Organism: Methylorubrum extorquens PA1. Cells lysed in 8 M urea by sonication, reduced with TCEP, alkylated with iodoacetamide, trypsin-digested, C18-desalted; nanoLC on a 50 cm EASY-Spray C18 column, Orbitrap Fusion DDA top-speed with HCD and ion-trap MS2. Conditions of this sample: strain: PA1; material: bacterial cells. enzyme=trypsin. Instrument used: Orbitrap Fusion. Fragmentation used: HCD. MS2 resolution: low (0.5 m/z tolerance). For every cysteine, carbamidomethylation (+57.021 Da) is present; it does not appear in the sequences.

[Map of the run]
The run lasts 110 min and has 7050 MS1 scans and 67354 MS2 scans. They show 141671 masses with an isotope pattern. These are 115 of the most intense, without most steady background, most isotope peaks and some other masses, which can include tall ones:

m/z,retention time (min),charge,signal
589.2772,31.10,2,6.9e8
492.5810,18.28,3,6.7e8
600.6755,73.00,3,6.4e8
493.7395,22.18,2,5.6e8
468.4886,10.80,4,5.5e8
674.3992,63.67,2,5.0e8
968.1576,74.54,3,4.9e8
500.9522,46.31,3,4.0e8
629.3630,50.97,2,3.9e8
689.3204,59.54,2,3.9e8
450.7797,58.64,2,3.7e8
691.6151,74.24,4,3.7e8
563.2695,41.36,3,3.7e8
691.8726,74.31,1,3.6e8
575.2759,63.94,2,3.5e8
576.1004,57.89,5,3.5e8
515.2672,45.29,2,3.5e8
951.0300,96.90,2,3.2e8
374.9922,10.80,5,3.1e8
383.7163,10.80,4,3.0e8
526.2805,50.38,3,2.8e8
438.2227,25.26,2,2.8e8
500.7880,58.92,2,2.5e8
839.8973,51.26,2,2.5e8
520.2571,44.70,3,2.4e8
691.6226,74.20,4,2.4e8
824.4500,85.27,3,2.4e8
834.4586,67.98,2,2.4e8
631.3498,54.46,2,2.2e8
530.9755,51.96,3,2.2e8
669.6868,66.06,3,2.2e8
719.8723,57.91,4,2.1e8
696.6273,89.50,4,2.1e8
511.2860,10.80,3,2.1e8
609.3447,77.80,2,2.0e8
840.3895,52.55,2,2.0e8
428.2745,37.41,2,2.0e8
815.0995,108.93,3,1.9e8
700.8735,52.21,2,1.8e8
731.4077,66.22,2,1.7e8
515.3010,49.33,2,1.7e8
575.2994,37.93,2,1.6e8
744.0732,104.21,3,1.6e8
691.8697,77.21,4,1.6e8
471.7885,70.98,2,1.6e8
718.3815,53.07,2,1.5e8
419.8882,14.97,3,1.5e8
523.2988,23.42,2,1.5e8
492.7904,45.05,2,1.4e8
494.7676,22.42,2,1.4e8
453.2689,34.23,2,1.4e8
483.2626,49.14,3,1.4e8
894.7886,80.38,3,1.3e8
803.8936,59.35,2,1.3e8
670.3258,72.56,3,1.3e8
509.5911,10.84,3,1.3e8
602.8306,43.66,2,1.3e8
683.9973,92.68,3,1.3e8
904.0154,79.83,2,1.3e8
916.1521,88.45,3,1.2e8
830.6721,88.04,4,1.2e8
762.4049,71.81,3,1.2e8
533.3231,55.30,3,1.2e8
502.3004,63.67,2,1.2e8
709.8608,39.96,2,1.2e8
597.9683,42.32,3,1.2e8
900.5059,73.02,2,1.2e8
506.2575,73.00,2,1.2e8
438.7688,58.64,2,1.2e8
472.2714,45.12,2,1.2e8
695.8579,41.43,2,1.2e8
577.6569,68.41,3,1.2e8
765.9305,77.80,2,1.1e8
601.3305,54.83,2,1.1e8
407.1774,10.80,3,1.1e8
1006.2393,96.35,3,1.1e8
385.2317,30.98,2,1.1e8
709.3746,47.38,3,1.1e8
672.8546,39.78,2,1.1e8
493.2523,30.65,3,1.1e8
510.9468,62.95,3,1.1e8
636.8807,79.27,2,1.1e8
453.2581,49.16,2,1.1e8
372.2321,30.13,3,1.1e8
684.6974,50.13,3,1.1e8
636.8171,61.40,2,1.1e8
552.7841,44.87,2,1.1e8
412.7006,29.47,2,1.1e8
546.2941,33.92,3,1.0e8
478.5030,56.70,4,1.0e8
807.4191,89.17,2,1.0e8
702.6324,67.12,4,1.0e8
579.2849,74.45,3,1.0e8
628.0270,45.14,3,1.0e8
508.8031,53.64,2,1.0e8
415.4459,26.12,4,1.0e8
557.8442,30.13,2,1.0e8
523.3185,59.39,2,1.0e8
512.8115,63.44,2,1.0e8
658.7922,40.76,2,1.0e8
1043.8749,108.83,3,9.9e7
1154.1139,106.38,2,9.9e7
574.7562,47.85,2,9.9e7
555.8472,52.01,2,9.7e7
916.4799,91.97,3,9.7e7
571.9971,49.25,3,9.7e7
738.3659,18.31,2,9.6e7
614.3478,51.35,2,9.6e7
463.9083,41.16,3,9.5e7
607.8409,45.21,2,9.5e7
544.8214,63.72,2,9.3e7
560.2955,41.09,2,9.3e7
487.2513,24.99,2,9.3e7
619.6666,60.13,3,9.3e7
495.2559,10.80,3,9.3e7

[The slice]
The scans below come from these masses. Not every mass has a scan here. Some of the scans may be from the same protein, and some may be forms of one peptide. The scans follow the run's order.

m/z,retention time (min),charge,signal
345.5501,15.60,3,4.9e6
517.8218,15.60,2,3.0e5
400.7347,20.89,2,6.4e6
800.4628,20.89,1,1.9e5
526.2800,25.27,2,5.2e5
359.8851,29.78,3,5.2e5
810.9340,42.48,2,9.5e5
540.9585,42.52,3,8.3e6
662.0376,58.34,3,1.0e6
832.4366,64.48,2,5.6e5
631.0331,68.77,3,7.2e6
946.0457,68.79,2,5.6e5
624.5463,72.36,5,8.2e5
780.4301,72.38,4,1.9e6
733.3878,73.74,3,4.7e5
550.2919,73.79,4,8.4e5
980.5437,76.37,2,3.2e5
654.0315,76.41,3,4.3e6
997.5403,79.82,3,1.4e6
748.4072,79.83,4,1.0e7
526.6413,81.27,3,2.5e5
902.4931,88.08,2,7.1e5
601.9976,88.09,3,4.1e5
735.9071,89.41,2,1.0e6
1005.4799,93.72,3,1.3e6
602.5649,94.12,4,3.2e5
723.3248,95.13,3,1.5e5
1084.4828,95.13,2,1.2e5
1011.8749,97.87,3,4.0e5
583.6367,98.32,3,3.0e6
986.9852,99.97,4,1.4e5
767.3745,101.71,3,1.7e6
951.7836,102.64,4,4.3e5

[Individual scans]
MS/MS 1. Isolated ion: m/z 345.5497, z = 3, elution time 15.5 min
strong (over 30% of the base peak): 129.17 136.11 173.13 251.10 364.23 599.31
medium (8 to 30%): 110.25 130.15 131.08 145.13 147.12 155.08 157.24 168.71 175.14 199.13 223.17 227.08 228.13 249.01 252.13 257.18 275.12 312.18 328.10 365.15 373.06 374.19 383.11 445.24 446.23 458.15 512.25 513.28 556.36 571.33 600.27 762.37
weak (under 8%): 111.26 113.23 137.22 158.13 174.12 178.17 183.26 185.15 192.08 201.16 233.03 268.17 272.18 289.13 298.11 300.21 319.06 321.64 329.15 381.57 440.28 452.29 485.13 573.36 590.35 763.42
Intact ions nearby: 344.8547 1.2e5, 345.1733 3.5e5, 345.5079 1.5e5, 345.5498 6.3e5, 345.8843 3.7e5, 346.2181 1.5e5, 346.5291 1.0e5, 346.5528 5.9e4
Top candidate: HLIPEAVKK
ID confidence: confident
From: Lon protease (lon, A0AAX3WQH4, Methylorubrum extorquens)
Fragment assignments:
y1: 147.12
y2: 275.12
y3: 374.19
y4: 445.24
b2: 251.10
b3: 364.23
b5: 590.35
y2-H2O: 257.18
y8-H2O++: 440.28
b2-H2O: 233.03
y4++ or a2: 223.17
b3 iso1: 365.15

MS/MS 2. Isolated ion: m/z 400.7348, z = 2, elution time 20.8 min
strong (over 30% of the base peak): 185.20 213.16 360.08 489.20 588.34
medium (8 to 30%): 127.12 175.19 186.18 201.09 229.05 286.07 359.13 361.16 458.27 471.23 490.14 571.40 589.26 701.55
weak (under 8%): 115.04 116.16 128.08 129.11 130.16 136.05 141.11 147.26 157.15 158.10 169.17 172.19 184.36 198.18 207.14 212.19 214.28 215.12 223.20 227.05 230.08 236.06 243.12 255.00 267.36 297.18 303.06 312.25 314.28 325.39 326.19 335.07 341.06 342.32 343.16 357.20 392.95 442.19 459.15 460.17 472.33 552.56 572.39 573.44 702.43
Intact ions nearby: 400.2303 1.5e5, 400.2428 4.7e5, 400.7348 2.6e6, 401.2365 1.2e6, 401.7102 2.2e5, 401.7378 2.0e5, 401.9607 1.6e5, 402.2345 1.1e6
Top candidate: VLVEGAGR
ID confidence: confident
From: Lon protease (lon, A0AAX3WQH4, Methylorubrum extorquens)
Fragment assignments:
y1: 175.19
y3: 303.06
y4: 360.08
y5: 489.20
y6: 588.34
y7: 701.55
b2: 213.16
b3: 312.25
y1-H2O: 157.15
y1-NH3: 158.10
y2-NH3: 215.12
y4-NH3: 343.16
y5-H2O: 471.23
y6-NH3: 571.40
a2: 185.20
y4 iso1: 361.16
y5 iso1: 490.14
y6-NH3 iso1: 572.39
y6 iso1: 589.26
y7 iso1: 702.43

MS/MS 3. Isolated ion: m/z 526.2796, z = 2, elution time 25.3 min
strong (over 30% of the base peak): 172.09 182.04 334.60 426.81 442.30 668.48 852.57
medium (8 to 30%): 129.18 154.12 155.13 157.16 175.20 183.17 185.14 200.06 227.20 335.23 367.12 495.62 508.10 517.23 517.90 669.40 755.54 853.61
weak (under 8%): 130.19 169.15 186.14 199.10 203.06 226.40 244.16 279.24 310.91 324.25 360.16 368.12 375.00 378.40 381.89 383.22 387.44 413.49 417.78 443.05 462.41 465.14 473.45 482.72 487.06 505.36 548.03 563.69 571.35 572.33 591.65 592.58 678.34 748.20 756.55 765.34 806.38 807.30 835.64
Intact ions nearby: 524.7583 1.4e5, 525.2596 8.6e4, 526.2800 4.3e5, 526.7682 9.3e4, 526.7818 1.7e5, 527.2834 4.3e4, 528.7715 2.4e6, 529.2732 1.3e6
Top candidate: QAPSPEPGLR
ID confidence: confident
From: ATPase (KEC54_03560, A0AAX3WGT6, Methylorubrum extorquens)
Fragment assignments:
y1: 175.20
y4: 442.30
y5: 571.35
y6: 668.48
y6++: 334.60
y7: 755.54
y8: 852.57
y8++: 426.81
y9++: 462.41
b2: 200.06
y1-H2O: 157.16
b3-H2O: 279.24
b4-NH3: 367.12
a2: 172.09
parent-H2O++: 517.23
y6 iso1: 669.40
y7 iso1: 756.55
y8 iso1: 853.61

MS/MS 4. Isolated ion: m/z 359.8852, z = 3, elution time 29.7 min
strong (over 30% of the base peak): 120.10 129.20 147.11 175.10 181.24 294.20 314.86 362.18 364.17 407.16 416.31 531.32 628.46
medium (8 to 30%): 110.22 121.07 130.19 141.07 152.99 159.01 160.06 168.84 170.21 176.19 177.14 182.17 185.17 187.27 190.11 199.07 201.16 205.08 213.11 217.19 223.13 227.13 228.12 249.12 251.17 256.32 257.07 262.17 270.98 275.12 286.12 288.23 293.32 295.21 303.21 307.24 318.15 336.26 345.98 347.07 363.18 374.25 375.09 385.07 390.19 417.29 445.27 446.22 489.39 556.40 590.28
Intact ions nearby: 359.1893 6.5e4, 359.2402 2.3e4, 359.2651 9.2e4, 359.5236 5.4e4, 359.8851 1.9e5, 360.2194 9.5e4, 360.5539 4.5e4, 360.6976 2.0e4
Top candidate: no peptide assigned

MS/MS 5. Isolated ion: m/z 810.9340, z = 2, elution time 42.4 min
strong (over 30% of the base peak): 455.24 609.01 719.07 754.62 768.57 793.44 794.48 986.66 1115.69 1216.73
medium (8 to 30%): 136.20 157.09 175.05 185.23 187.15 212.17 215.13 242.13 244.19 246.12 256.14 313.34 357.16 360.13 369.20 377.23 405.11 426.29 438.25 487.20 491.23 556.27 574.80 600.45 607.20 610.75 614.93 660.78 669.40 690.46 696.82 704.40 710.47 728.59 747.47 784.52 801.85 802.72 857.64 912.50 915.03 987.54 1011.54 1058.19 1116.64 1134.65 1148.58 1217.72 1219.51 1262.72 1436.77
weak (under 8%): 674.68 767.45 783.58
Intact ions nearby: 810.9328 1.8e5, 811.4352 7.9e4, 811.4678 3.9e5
Top candidate: IAGYTEEEKLQIAR
ID confidence: confident
From: Lon protease (lon, A0AAX3WQH4, Methylorubrum extorquens)
Fragment assignments:
y1: 175.05
y2: 246.12
y5: 600.45
y6: 728.59
y7: 857.64
y8: 986.66
y9: 1115.69
y10: 1216.73
y10++: 609.01
y11++: 690.46
y12: 1436.77
y12++: 719.07
y13++: 754.62
b2: 185.23
b3: 242.13
b10: 1134.65
b11: 1262.72
a4: 377.23
y1-H2O or a2: 157.09
parent-H2O++: 801.85
imm. Y: 136.20
y8 iso1: 987.54
y10 iso1: 1217.72

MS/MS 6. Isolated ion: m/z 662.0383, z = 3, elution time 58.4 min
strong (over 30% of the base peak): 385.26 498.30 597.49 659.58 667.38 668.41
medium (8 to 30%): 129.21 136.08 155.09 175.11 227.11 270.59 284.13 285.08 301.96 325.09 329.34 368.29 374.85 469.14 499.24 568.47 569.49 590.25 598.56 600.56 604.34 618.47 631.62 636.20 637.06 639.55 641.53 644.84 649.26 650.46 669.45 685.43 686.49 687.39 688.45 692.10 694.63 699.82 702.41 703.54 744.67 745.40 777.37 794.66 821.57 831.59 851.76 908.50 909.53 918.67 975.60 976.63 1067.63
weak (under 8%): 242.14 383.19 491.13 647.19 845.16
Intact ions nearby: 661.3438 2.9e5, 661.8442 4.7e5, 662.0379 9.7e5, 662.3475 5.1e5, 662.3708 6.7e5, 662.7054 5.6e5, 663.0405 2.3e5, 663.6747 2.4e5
Top candidate: SRQPVVPGSTGSYAVLPLR
ID confidence: confident
From: Lon protease (lon, A0AAX3WQH4, Methylorubrum extorquens)
Fragment assignments:
y1: 175.11
y3: 385.26
y4: 498.30
y5: 597.49
y6: 668.41
y7: 831.59
y8: 918.67
y9: 975.60
y13++: 659.58
b6: 667.38
b7++: 383.19
b8: 821.57
b9: 908.50
b14++: 694.63
b2-NH3: 227.11
b14-H2O++: 685.43
b12-H2O++ or b5: 568.47
imm. Y: 136.08
y4 iso1: 499.24
y6 iso1: 669.45
b9 iso1: 909.53

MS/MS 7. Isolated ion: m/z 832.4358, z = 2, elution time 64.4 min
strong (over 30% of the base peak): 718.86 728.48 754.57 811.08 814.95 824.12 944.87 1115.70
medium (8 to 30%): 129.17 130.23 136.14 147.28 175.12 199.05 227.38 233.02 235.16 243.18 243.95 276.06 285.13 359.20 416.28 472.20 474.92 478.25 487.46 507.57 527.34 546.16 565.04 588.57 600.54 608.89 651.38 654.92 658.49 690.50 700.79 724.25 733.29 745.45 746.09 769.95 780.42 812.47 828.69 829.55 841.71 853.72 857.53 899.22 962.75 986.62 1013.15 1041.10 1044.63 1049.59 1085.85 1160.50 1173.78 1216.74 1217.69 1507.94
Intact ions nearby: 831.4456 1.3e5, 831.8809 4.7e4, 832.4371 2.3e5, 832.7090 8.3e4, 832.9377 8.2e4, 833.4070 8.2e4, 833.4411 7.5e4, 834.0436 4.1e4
Relative to scan 5, this peptide measures about 43.00 Da heavier. Shared peaks include scan 5's y7, y8, y9, y10, y10++, y11++, y12++ and y13++. Shifted by that mass: that scan's b3 to 285.13.
Top candidate: [Carbamyl]-IAGYTEEEKLQIAR
ID confidence: probable
From: Lon protease (lon, A0AAX3WQH4, Methylorubrum extorquens)
Fragment assignments:
y1: 175.12
y3: 359.20
y4: 487.46
y5: 600.54
y6: 728.48
y7: 857.53
y8: 986.62
y9: 1115.70
y10: 1216.74
y10++: 608.89
y11++: 690.50
y12++: 718.86
y13: 1507.94
y13++: 754.57
b3: 285.13
b10-NH3: 1160.50
a1: 129.17
b13++ or y13-H2O++: 745.45
imm. Y: 136.14
y10 iso1: 1217.69

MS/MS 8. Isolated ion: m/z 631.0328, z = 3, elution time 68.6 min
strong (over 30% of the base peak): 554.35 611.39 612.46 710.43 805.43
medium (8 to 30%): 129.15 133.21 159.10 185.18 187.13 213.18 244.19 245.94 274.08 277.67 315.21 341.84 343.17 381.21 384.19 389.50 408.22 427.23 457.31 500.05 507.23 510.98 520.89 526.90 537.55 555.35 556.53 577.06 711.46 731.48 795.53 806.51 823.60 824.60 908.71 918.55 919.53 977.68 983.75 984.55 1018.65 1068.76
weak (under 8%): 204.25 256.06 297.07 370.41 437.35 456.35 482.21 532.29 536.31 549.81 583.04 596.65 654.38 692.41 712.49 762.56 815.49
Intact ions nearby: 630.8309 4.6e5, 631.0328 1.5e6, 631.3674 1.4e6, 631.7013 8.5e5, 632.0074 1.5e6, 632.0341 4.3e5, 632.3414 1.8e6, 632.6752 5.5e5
Top candidate: ANKLTGPILCLVGPPGVGK
ID confidence: confident
From: Lon protease (lon, A0AAX3WQH4, Methylorubrum extorquens)
Fragment assignments:
y2: 204.25
y5: 457.31
y6: 554.35
y6++: 277.67
y7: 611.39
y8: 710.43
y9: 823.60
b4: 427.23
b7++: 341.84
b8: 795.53
b9: 908.71
b10: 1068.76
y1-H2O: 129.15
y2-NH3: 187.13
y6-H2O: 536.31
y8-H2O: 692.41
y6 iso1: 555.35
y7 iso1: 612.46
y8 iso1: 711.46

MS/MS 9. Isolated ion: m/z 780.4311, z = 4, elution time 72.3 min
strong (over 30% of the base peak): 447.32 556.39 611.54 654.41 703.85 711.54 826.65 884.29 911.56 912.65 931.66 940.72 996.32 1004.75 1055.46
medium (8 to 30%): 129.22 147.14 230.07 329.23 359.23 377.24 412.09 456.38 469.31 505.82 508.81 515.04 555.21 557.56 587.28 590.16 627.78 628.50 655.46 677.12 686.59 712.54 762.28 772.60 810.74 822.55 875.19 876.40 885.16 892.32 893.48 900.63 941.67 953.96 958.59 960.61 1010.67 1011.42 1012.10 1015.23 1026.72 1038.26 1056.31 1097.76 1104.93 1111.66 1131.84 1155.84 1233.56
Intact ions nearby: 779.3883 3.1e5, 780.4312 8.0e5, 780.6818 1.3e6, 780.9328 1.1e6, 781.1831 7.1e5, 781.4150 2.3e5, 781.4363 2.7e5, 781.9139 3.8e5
Top candidate: KISPEVVSAVTQIDEPSKLADTVGSHLAVK
ID confidence: confident
From: Lon protease (lon, A0AAX3WQH4, Methylorubrum extorquens)
Fragment assignments:
y1: 147.14
y7: 711.54
y10: 1026.72
y11: 1097.76
y15++: 762.28
y16++: 826.65
y17++: 884.29
y18++: 940.72
y19++: 1004.75
y20++: 1055.46
y20+++: 703.85
b3: 329.23
b7++: 377.24
b10: 1010.67
b10++: 505.82
b11: 1111.66
b11++: 556.39
b13++: 677.12
y1-H2O: 129.22
y17-H2O++: 875.19
b20-H2O++: 1038.26
b9++ or y9++: 456.38
y6 or b6: 654.41
b9-H2O or y9-H2O: 893.48
y9 or b9: 911.56
y21++ or b21++: 1104.93
y24++ or b24++: 1233.56
y7 iso1: 712.54

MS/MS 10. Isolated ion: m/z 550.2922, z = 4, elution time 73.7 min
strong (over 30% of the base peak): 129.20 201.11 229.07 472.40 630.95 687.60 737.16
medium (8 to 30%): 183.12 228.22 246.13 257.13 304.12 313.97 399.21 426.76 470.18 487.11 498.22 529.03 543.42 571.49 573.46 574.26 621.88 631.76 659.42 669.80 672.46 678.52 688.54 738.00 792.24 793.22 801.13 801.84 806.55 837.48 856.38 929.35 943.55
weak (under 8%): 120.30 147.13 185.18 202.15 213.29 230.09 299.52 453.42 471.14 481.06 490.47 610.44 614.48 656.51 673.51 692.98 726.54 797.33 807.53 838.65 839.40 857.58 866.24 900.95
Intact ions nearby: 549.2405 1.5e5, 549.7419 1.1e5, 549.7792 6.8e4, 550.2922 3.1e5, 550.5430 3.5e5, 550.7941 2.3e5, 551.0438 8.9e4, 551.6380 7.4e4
Top candidate: DLLGAQQVLDSDHFGLDKVK
ID confidence: confident
From: Lon protease (lon, A0AAX3WQH4, Methylorubrum extorquens)
Fragment assignments:
y1: 147.13
y2: 246.13
y6: 659.42
y7: 806.55
y8: 943.55
y8++: 472.40
y10++: 573.46
y11++: 630.95
y12++: 687.60
y13++: 737.16
y14++: 801.13
y17++: 929.35
b2: 229.07
b4: 399.21
b5: 470.18
b7: 726.54
y1-H2O: 129.20
y2-H2O: 228.22
a2: 201.11

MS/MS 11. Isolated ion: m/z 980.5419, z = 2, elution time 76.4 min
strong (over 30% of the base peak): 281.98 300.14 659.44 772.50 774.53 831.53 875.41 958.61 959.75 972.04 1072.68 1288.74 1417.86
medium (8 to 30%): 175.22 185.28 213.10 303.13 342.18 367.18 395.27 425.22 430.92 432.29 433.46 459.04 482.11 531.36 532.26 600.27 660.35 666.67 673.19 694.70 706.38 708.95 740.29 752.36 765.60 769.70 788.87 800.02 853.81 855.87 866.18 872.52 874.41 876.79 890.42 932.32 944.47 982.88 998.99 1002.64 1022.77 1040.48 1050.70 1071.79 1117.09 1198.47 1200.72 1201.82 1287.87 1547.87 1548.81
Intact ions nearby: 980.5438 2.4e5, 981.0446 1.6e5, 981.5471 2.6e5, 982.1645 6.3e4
Top candidate: VLSLMESEISVLQVEKR
ID confidence: confident
From: Lon protease (lon, A0AAX3WQH4, Methylorubrum extorquens)
Fragment assignments:
y1: 175.22
y2: 303.13
y3: 432.29
y4: 531.36
y5: 659.44
y6: 772.50
y8: 958.61
y9: 1071.79
y10: 1200.72
y11: 1287.87
y12++: 708.95
y13: 1547.87
y13++: 774.53
y15++: 874.41
b2: 213.10
b3: 300.14
b6: 673.19
b9: 1002.64
b4-H2O: 395.27
a2: 185.28
parent-H2O++: 972.04
y8 iso1: 959.75
y10 iso1: 1201.82
y13 iso1: 1548.81

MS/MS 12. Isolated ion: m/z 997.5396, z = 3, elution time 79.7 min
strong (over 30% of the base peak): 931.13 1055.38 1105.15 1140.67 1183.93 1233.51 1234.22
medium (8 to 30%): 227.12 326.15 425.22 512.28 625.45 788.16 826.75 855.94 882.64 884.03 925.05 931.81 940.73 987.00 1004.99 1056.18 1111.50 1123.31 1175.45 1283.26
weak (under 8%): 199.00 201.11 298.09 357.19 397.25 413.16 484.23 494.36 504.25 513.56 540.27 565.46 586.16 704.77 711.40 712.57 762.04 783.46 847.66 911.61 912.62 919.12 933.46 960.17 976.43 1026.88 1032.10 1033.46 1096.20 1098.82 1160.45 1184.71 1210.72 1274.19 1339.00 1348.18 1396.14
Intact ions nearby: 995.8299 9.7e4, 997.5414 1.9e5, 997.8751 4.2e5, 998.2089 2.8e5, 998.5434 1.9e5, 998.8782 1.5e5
Compared with scan 9, this peptide measures about 128.10 Da lighter. Recurring here: scan 9's y7, y15++, y16++, y17++, y18++, y19++ and y20++. Shifted by that mass: scan 9's b3 to 201.11 (b2 here), b10 to 882.64 (b9 here).
Top candidate: ISPEVVSAVTQIDEPSKLADTVGSHLAVK
ID confidence: confident
From: Lon protease (lon, A0AAX3WQH4, Methylorubrum extorquens)
Fragment assignments:
y7: 711.40
y9: 911.61
y12: 1210.72
y15++: 762.04
y16++: 826.75
y17++: 884.03
y18++: 940.73
y19++: 1004.99
y20++: 1055.38
y23++: 1183.93
y24++: 1233.51
y25+++: 855.94
y27++: 1396.14
y27+++: 931.13
b2: 201.11
b3: 298.09
b6: 625.45
b9: 882.64
b11: 1111.50
y18-H2O++: 931.81
y27-H2O+++: 925.05

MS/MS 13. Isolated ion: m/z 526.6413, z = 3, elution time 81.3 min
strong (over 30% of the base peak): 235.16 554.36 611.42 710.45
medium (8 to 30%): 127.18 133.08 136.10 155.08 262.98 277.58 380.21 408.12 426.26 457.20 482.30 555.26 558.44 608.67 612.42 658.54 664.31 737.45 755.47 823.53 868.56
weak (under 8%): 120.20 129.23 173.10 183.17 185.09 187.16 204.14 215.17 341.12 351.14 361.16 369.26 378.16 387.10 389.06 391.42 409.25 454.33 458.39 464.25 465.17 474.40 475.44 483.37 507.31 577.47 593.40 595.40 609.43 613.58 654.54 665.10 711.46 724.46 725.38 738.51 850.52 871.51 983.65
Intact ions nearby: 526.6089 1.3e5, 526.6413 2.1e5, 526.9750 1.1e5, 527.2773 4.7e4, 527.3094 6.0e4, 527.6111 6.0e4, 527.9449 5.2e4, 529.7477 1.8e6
Compared with scan 8, this peptide measures about 313.17 Da lighter. Recurring here: scan 8's y2, y5, y6, y7, y8 and y9. Moved by the same mass: that scan's b8 to 482.30 (b5 here), b9 to 595.40 (b6 here), b10 to 755.47 (b7 here).
Top candidate: LTGPILCLVGPPGVGK
ID confidence: confident
From: Lon protease (lon, A0AAX3WQH4, Methylorubrum extorquens)
Fragment assignments:
y2: 204.14
y5: 457.20
y6: 554.36
y7: 611.42
y8: 710.45
y9: 823.53
y10: 983.65
b2: 215.17
b4: 369.26
b5: 482.30
b6: 595.40
b7: 755.47
b8: 868.56
y7-H2O: 593.40
b6-H2O: 577.47
b7-H2O: 737.45
b8-H2O: 850.52
a5: 454.33
y5 iso1: 458.39
b5 iso1: 483.37
y6 iso1: 555.26
y7 iso1: 612.42
y8 iso1: 711.46
b7-H2O iso1: 738.51

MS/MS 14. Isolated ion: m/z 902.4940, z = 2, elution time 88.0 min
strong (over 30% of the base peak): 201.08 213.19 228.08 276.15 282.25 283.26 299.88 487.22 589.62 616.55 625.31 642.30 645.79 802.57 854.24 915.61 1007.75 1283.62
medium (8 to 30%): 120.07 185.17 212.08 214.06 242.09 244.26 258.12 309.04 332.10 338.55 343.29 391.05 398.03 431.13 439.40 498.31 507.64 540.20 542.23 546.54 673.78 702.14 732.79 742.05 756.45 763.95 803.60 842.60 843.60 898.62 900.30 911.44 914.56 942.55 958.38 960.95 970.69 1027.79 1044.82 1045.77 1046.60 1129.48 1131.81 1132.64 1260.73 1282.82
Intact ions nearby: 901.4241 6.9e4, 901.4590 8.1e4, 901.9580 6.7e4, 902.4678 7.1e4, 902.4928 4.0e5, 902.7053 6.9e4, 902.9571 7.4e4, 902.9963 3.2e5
Against scan 11, this peptide measures about 156.10 Da lighter. The peaks in common include scan 11's b2. Moved by the same mass: scan 11's y3 to 276.15 (y2 here), y6 to 616.55 (y5 here), y8 to 802.57 (y7 here), y9 to 915.61 (y8 here), y10 to 1044.82 (y9 here).
Top candidate: VLSLMESEISVLQVEK
ID confidence: confident
From: Lon protease (lon, A0AAX3WQH4, Methylorubrum extorquens)
Fragment assignments:
y2: 276.15
y5: 616.55
y7: 802.57
y8: 915.61
y9: 1044.82
y10: 1131.81
y11: 1260.73
b2: 213.19
y2-H2O: 258.12
y8-NH3: 898.62
b3-H2O: 282.25
a2: 185.17
y7 iso1: 803.60

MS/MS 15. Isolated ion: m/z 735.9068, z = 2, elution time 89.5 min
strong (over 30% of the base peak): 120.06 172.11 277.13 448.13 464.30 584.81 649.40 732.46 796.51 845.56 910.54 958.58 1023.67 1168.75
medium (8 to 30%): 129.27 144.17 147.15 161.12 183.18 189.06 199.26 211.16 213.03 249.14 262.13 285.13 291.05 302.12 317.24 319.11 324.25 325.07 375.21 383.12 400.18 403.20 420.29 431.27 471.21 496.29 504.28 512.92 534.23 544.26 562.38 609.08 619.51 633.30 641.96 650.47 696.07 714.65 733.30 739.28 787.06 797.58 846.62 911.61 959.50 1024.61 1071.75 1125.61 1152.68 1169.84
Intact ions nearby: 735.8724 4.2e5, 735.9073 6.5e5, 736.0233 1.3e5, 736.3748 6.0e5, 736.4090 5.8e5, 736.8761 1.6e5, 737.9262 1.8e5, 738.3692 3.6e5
Top candidate: TSNPLILLDEIDK
ID confidence: confident
From: Lon protease (lon, A0AAX3WQH4, Methylorubrum extorquens)
Fragment assignments:
y1: 147.15
y2: 262.13
y3: 375.21
y4: 504.28
y5: 619.51
y6: 732.46
y7: 845.56
y8: 958.58
y9: 1071.75
y10: 1168.75
y10++: 584.81
y11++: 641.96
b2: 189.06
b4: 400.18
y1-H2O: 129.27
b3-H2O: 285.13
b5-NH3: 496.29
a2: 161.12
y6 iso1: 733.30
y7 iso1: 846.62
y8 iso1: 959.50
y10 iso1: 1169.84

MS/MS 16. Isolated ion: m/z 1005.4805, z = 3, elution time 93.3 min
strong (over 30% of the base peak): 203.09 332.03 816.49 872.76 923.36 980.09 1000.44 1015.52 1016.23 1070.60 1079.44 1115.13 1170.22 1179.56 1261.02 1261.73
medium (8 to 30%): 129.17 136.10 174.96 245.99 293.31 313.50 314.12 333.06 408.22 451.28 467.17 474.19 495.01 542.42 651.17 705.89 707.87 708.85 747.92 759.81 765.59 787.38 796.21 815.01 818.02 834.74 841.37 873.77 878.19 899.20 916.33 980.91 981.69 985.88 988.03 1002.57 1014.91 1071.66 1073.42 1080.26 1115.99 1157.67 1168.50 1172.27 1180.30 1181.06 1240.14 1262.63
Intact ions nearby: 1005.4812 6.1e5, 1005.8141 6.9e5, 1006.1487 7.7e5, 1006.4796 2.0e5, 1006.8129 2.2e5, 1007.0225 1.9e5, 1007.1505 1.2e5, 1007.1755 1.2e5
Top candidate: SDEYYEAQALTLTDDLGDRVEAEALAR
ID confidence: confident
From: Lon protease (lon, A0AAX3WQH4, Methylorubrum extorquens)
Fragment assignments:
y1: 174.96
y2: 245.99
y13++: 707.87
y14++: 765.59
y16++: 872.76
y17++: 923.36
y19++: 1015.52
y22++: 1179.56
y23++: 1261.02
b2: 203.09
b3: 332.03
b4: 495.01
b6: 787.38
y11-H2O: 1168.50
b3-H2O: 314.12
a4: 467.17
y20++ or b19++: 1079.44
b10 or y22-H2O++: 1170.22
imm. Y: 136.10

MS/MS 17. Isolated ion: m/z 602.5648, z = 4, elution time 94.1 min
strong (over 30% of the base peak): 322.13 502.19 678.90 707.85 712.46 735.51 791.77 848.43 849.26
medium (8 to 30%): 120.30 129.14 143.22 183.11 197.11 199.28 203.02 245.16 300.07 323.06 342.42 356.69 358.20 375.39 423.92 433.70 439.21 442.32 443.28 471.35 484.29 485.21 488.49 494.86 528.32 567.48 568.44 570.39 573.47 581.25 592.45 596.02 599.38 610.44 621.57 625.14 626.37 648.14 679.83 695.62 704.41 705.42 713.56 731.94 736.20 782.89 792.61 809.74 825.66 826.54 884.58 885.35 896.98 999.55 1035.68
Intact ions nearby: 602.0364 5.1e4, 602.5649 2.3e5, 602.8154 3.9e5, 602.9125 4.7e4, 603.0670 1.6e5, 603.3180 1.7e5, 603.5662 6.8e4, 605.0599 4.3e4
Top candidate: AKTSNPLILLDEIDKMGMDFR
ID confidence: confident
From: Lon protease (lon, A0AAX3WQH4, Methylorubrum extorquens)
Fragment assignments:
y2: 322.13
y5: 625.14
y8: 999.55
y10++: 621.57
y11++: 678.90
y12++: 735.51
y13++: 791.77
y14++: 848.43
b5: 502.19
b6: 599.38
b6++: 300.07
b7: 712.46
b7++: 356.69
b2-NH3: 183.11
b5-H2O: 484.29
b6-H2O: 581.25
b7 iso1: 713.56

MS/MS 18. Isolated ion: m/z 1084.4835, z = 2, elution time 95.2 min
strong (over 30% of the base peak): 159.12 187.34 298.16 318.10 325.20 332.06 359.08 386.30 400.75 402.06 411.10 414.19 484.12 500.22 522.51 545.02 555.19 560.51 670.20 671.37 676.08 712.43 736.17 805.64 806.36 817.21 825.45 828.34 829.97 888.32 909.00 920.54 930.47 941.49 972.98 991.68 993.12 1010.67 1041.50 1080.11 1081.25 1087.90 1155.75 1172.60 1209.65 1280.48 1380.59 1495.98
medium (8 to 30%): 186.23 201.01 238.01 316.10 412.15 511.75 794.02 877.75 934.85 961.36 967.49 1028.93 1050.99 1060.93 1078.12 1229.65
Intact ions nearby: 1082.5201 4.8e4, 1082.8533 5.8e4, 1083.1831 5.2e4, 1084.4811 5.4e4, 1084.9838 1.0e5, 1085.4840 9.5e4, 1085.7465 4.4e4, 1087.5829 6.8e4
Top candidate: SAEAADEDVAEIMAENMMLK
ID confidence: probable
From: ATPase (KEC54_03560, A0AAX3WGT6, Methylorubrum extorquens)
Fragment assignments:
y8: 967.49
y10: 1209.65
y11: 1280.48
b2: 159.12
b4: 359.08
b6: 545.02
b9: 888.32

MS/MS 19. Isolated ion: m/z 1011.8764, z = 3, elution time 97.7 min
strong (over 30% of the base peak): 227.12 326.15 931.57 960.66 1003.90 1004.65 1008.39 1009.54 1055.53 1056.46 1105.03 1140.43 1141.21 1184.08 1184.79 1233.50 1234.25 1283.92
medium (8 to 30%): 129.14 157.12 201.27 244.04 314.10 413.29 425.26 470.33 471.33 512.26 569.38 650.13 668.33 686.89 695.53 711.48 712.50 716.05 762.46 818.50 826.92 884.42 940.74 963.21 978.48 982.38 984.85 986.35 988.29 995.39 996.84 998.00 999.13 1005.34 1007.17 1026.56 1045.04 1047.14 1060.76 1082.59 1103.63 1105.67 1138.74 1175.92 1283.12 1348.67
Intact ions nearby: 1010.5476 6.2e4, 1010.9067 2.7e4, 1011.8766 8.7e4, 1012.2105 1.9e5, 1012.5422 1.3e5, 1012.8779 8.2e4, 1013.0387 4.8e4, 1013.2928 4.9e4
Compared with scan 12, the neutral mass is about 43.01 Da heavier. Shared peaks include scan 12's y7, y16++, y17++, y18++, y20++, y23++ and y24++. Moved by the same mass: that scan's b2 to 244.04, b6 to 668.33.
Top candidate: [Carbamyl]-ISPEVVSAVTQIDEPSKLADTVGSHLAVK
ID confidence: likely
From: Lon protease (lon, A0AAX3WQH4, Methylorubrum extorquens), if the peptide is right
Fragment assignments:
y7: 711.48
y16++: 826.92
y17++: 884.42
y18++: 940.74
y20++: 1055.53
y21++: 1105.03
y22++: 1140.43
y23++: 1184.08
y24++: 1233.50
y25++: 1283.12
b1: 157.12
b2: 244.04
b4: 470.33
b5: 569.38
b6: 668.33
y4-NH3: 413.29
b21-H2O++: 1103.63
a1 or y1-H2O: 129.14
y19++ or b19++: 1004.65
y10 or b10: 1026.56

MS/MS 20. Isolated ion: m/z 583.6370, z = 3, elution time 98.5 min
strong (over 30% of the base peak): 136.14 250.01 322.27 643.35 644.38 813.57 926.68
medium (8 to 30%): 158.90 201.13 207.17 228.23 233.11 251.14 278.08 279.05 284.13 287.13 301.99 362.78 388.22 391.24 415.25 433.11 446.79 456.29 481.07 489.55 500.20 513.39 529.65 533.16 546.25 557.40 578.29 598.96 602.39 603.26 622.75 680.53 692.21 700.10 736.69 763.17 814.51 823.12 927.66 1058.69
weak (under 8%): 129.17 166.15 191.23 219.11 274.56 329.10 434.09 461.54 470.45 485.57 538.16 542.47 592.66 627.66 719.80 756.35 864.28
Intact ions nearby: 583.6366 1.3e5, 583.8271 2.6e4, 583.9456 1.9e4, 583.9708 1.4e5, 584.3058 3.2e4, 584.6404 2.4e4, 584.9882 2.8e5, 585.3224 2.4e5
Top candidate: NYLDWMLGIPWGKR
ID confidence: confident
From: Lon protease (lon, A0AAX3WQH4, Methylorubrum extorquens)
Fragment assignments:
y4: 546.25
y5: 643.35
y5++: 322.27
y6: 756.35
y7: 813.57
y8: 926.68
y9++: 529.65
y10++: 622.75
y12++: 736.69
b2: 278.08
b3: 391.24
b5: 692.21
b10++: 602.39
a2: 250.01
imm. Y: 136.14
imm. W: 158.90
y5 iso1: 644.38
y7 iso1: 814.51
y8 iso1: 927.66

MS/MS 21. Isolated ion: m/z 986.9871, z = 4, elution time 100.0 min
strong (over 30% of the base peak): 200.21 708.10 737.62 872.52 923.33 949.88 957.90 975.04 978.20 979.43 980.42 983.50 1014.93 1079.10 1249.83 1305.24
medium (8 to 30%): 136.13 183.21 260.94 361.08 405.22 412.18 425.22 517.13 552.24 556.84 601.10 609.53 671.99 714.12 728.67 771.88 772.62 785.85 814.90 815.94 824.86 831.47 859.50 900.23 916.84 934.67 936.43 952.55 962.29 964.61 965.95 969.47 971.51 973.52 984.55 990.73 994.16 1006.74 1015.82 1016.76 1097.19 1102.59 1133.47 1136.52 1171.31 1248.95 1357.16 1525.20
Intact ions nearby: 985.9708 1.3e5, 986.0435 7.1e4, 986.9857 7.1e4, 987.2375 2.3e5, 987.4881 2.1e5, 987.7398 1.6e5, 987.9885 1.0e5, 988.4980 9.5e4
Relative to scan 16, this peptide measures about 930.50 Da heavier. Recurring here: scan 16's y13++, y16++ and y17++. Moved by the same mass: that scan's b2 to 1133.47 (b10 here).
Top candidate: AQIESFVRSDEYYEAQALTLTDDLGDRVEAEALAR
ID confidence: probable
From: Lon protease (lon, A0AAX3WQH4, Methylorubrum extorquens)
Fragment assignments:
y13++: 708.10
y15++: 815.94
y16++: 872.52
y17++: 923.33
y18++: 979.43
y19++: 1014.93
y20++: 1079.10
b2: 200.21
b10: 1133.47
b14++: 859.50
y4-H2O: 412.18
b4-NH3: 425.22
imm. Y: 136.13

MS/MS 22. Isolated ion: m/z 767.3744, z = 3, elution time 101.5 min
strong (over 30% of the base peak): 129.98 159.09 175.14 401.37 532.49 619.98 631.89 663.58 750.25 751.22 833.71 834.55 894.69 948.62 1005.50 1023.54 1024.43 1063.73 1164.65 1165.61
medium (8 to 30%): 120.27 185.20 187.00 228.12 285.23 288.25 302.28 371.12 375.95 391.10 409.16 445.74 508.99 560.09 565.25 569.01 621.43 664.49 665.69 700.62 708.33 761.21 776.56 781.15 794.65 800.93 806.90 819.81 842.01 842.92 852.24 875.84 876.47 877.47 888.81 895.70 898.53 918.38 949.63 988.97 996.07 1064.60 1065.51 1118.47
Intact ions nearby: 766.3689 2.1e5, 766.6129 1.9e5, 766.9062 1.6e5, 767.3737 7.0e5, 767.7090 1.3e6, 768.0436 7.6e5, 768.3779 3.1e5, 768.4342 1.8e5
Top candidate: HGLTPDEWSITDDGLMMLIR
ID confidence: confident
From: Lon protease (lon, A0AAX3WQH4, Methylorubrum extorquens)
Fragment assignments:
y1: 175.14
y2: 288.25
y3: 401.37
y4: 532.49
y5: 663.58
y6: 776.56
y7: 833.71
y8: 948.62
y10: 1164.65
b4: 409.16
b6: 621.43
b7: 750.25
b7++: 375.95
b9: 1023.54
b10++: 569.01
b15++: 819.81
b9-H2O: 1005.50
b10-H2O++: 560.09
y9 or b19++: 1063.73
imm. W: 159.09
y5 iso1: 664.49
b7 iso1: 751.22
y8 iso1: 949.63
b9 iso1: 1024.43

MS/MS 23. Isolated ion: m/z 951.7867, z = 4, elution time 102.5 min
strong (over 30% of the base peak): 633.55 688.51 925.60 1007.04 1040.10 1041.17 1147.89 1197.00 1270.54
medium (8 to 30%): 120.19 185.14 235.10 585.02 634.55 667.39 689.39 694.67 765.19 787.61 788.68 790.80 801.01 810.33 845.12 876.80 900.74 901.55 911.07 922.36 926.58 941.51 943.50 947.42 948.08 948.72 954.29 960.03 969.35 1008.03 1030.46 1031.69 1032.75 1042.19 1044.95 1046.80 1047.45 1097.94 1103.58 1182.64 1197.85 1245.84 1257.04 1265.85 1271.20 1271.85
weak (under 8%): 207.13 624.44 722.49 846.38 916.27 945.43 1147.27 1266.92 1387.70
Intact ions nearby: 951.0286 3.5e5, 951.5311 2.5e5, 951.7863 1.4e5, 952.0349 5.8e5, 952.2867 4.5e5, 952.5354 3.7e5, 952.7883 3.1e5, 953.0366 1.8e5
Top candidate: SRQPVVPGSTGSYAVLPLRDIVVFPHMIVPLFVGR
ID confidence: probable
From: Lon protease (lon, A0AAX3WQH4, Methylorubrum extorquens)
Fragment assignments:
y6: 688.51
y7: 787.61
y8: 900.74
y9: 1031.69
y10++: 585.02
y11: 1265.85
y11++: 633.55
y19++: 1103.58
b6: 667.39
b14: 1387.70
b21++: 1097.94
b22++: 1147.27
b22+++: 765.19
b23++: 1197.00
b24++: 1270.54
b26+++: 925.60
b28+++: 1007.04
y11-H2O++: 624.44
b14++ or b20+++: 694.67
parent-H2O++++: 947.42
imm. F: 120.19
y6 iso1: 689.39
y7 iso1: 788.68
y8 iso1: 901.55
y9 iso1: 1032.75
y11 iso1: 1266.92

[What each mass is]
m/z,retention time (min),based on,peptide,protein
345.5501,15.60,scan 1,HLIPEAVKK,lon
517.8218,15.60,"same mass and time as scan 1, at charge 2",HLIPEAVKK,lon
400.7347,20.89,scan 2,VLVEGAGR,lon
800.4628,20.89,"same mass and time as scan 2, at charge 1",VLVEGAGR,lon
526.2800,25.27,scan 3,QAPSPEPGLR,ATPase (A0AAX3WGT6)
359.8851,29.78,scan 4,unknown,-
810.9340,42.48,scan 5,IAGYTEEEKLQIAR,lon
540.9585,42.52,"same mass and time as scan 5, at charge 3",IAGYTEEEKLQIAR,lon
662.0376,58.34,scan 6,SRQPVVPGSTGSYAVLPLR,lon
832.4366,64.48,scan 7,[Carbamyl]-IAGYTEEEKLQIAR,lon
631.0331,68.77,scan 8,ANKLTGPILCLVGPPGVGK,lon
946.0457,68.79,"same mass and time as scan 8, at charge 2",ANKLTGPILCLVGPPGVGK,lon
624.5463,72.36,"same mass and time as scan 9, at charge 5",KISPEVVSAVTQIDEPSKLADTVGSHLAVK,lon
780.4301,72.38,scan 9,KISPEVVSAVTQIDEPSKLADTVGSHLAVK,lon
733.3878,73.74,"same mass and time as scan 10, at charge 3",DLLGAQQVLDSDHFGLDKVK,lon
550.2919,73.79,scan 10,DLLGAQQVLDSDHFGLDKVK,lon
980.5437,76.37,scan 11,VLSLMESEISVLQVEKR,lon
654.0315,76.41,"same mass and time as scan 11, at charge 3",VLSLMESEISVLQVEKR,lon
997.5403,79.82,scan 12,ISPEVVSAVTQIDEPSKLADTVGSHLAVK,lon
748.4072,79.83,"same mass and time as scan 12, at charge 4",ISPEVVSAVTQIDEPSKLADTVGSHLAVK,lon
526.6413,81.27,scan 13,LTGPILCLVGPPGVGK,lon
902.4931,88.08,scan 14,VLSLMESEISVLQVEK,lon
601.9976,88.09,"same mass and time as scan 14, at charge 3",VLSLMESEISVLQVEK,lon
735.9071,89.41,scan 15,TSNPLILLDEIDK,lon
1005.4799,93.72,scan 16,SDEYYEAQALTLTDDLGDRVEAEALAR,lon
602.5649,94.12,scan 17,AKTSNPLILLDEIDKMGMDFR,lon
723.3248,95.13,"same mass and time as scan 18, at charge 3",SAEAADEDVAEIMAENMMLK,ATPase (A0AAX3WGT6)
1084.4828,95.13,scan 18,SAEAADEDVAEIMAENMMLK,ATPase (A0AAX3WGT6)
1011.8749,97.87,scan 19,[Carbamyl]-ISPEVVSAVTQIDEPSKLADTVGSHLAVK (uncertain),"lon, if the peptide is right"
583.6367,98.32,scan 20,NYLDWMLGIPWGKR,lon
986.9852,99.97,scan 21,AQIESFVRSDEYYEAQALTLTDDLGDRVEAEALAR,lon
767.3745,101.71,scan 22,HGLTPDEWSITDDGLMMLIR,lon
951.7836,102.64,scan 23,SRQPVVPGSTGSYAVLPLRDIVVFPHMIVPLFVGR,lon

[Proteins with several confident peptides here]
- Scans 1, 2, 5, 6, 7, 8, 9, 10, 11, 12, 13, 14, 15, 16, 17, 20, 21, 22 and 23: 18 peptides of Lon protease (lon, A0AAX3WQH4, Methylorubrum extorquens). These scans cover residues 6-40, 97-139, 154-183, 203-219, 299-312, 318-337, 350-368, 419-439, 496-509 and 511-539 of its 806 residues. Scan 19 may belong here too.
- Scans 3 and 18: 2 peptides of ATPase (KEC54_03560, A0AAX3WGT6, Methylorubrum extorquens). These scans cover residues 21-30 and 87-106 of its 168 residues.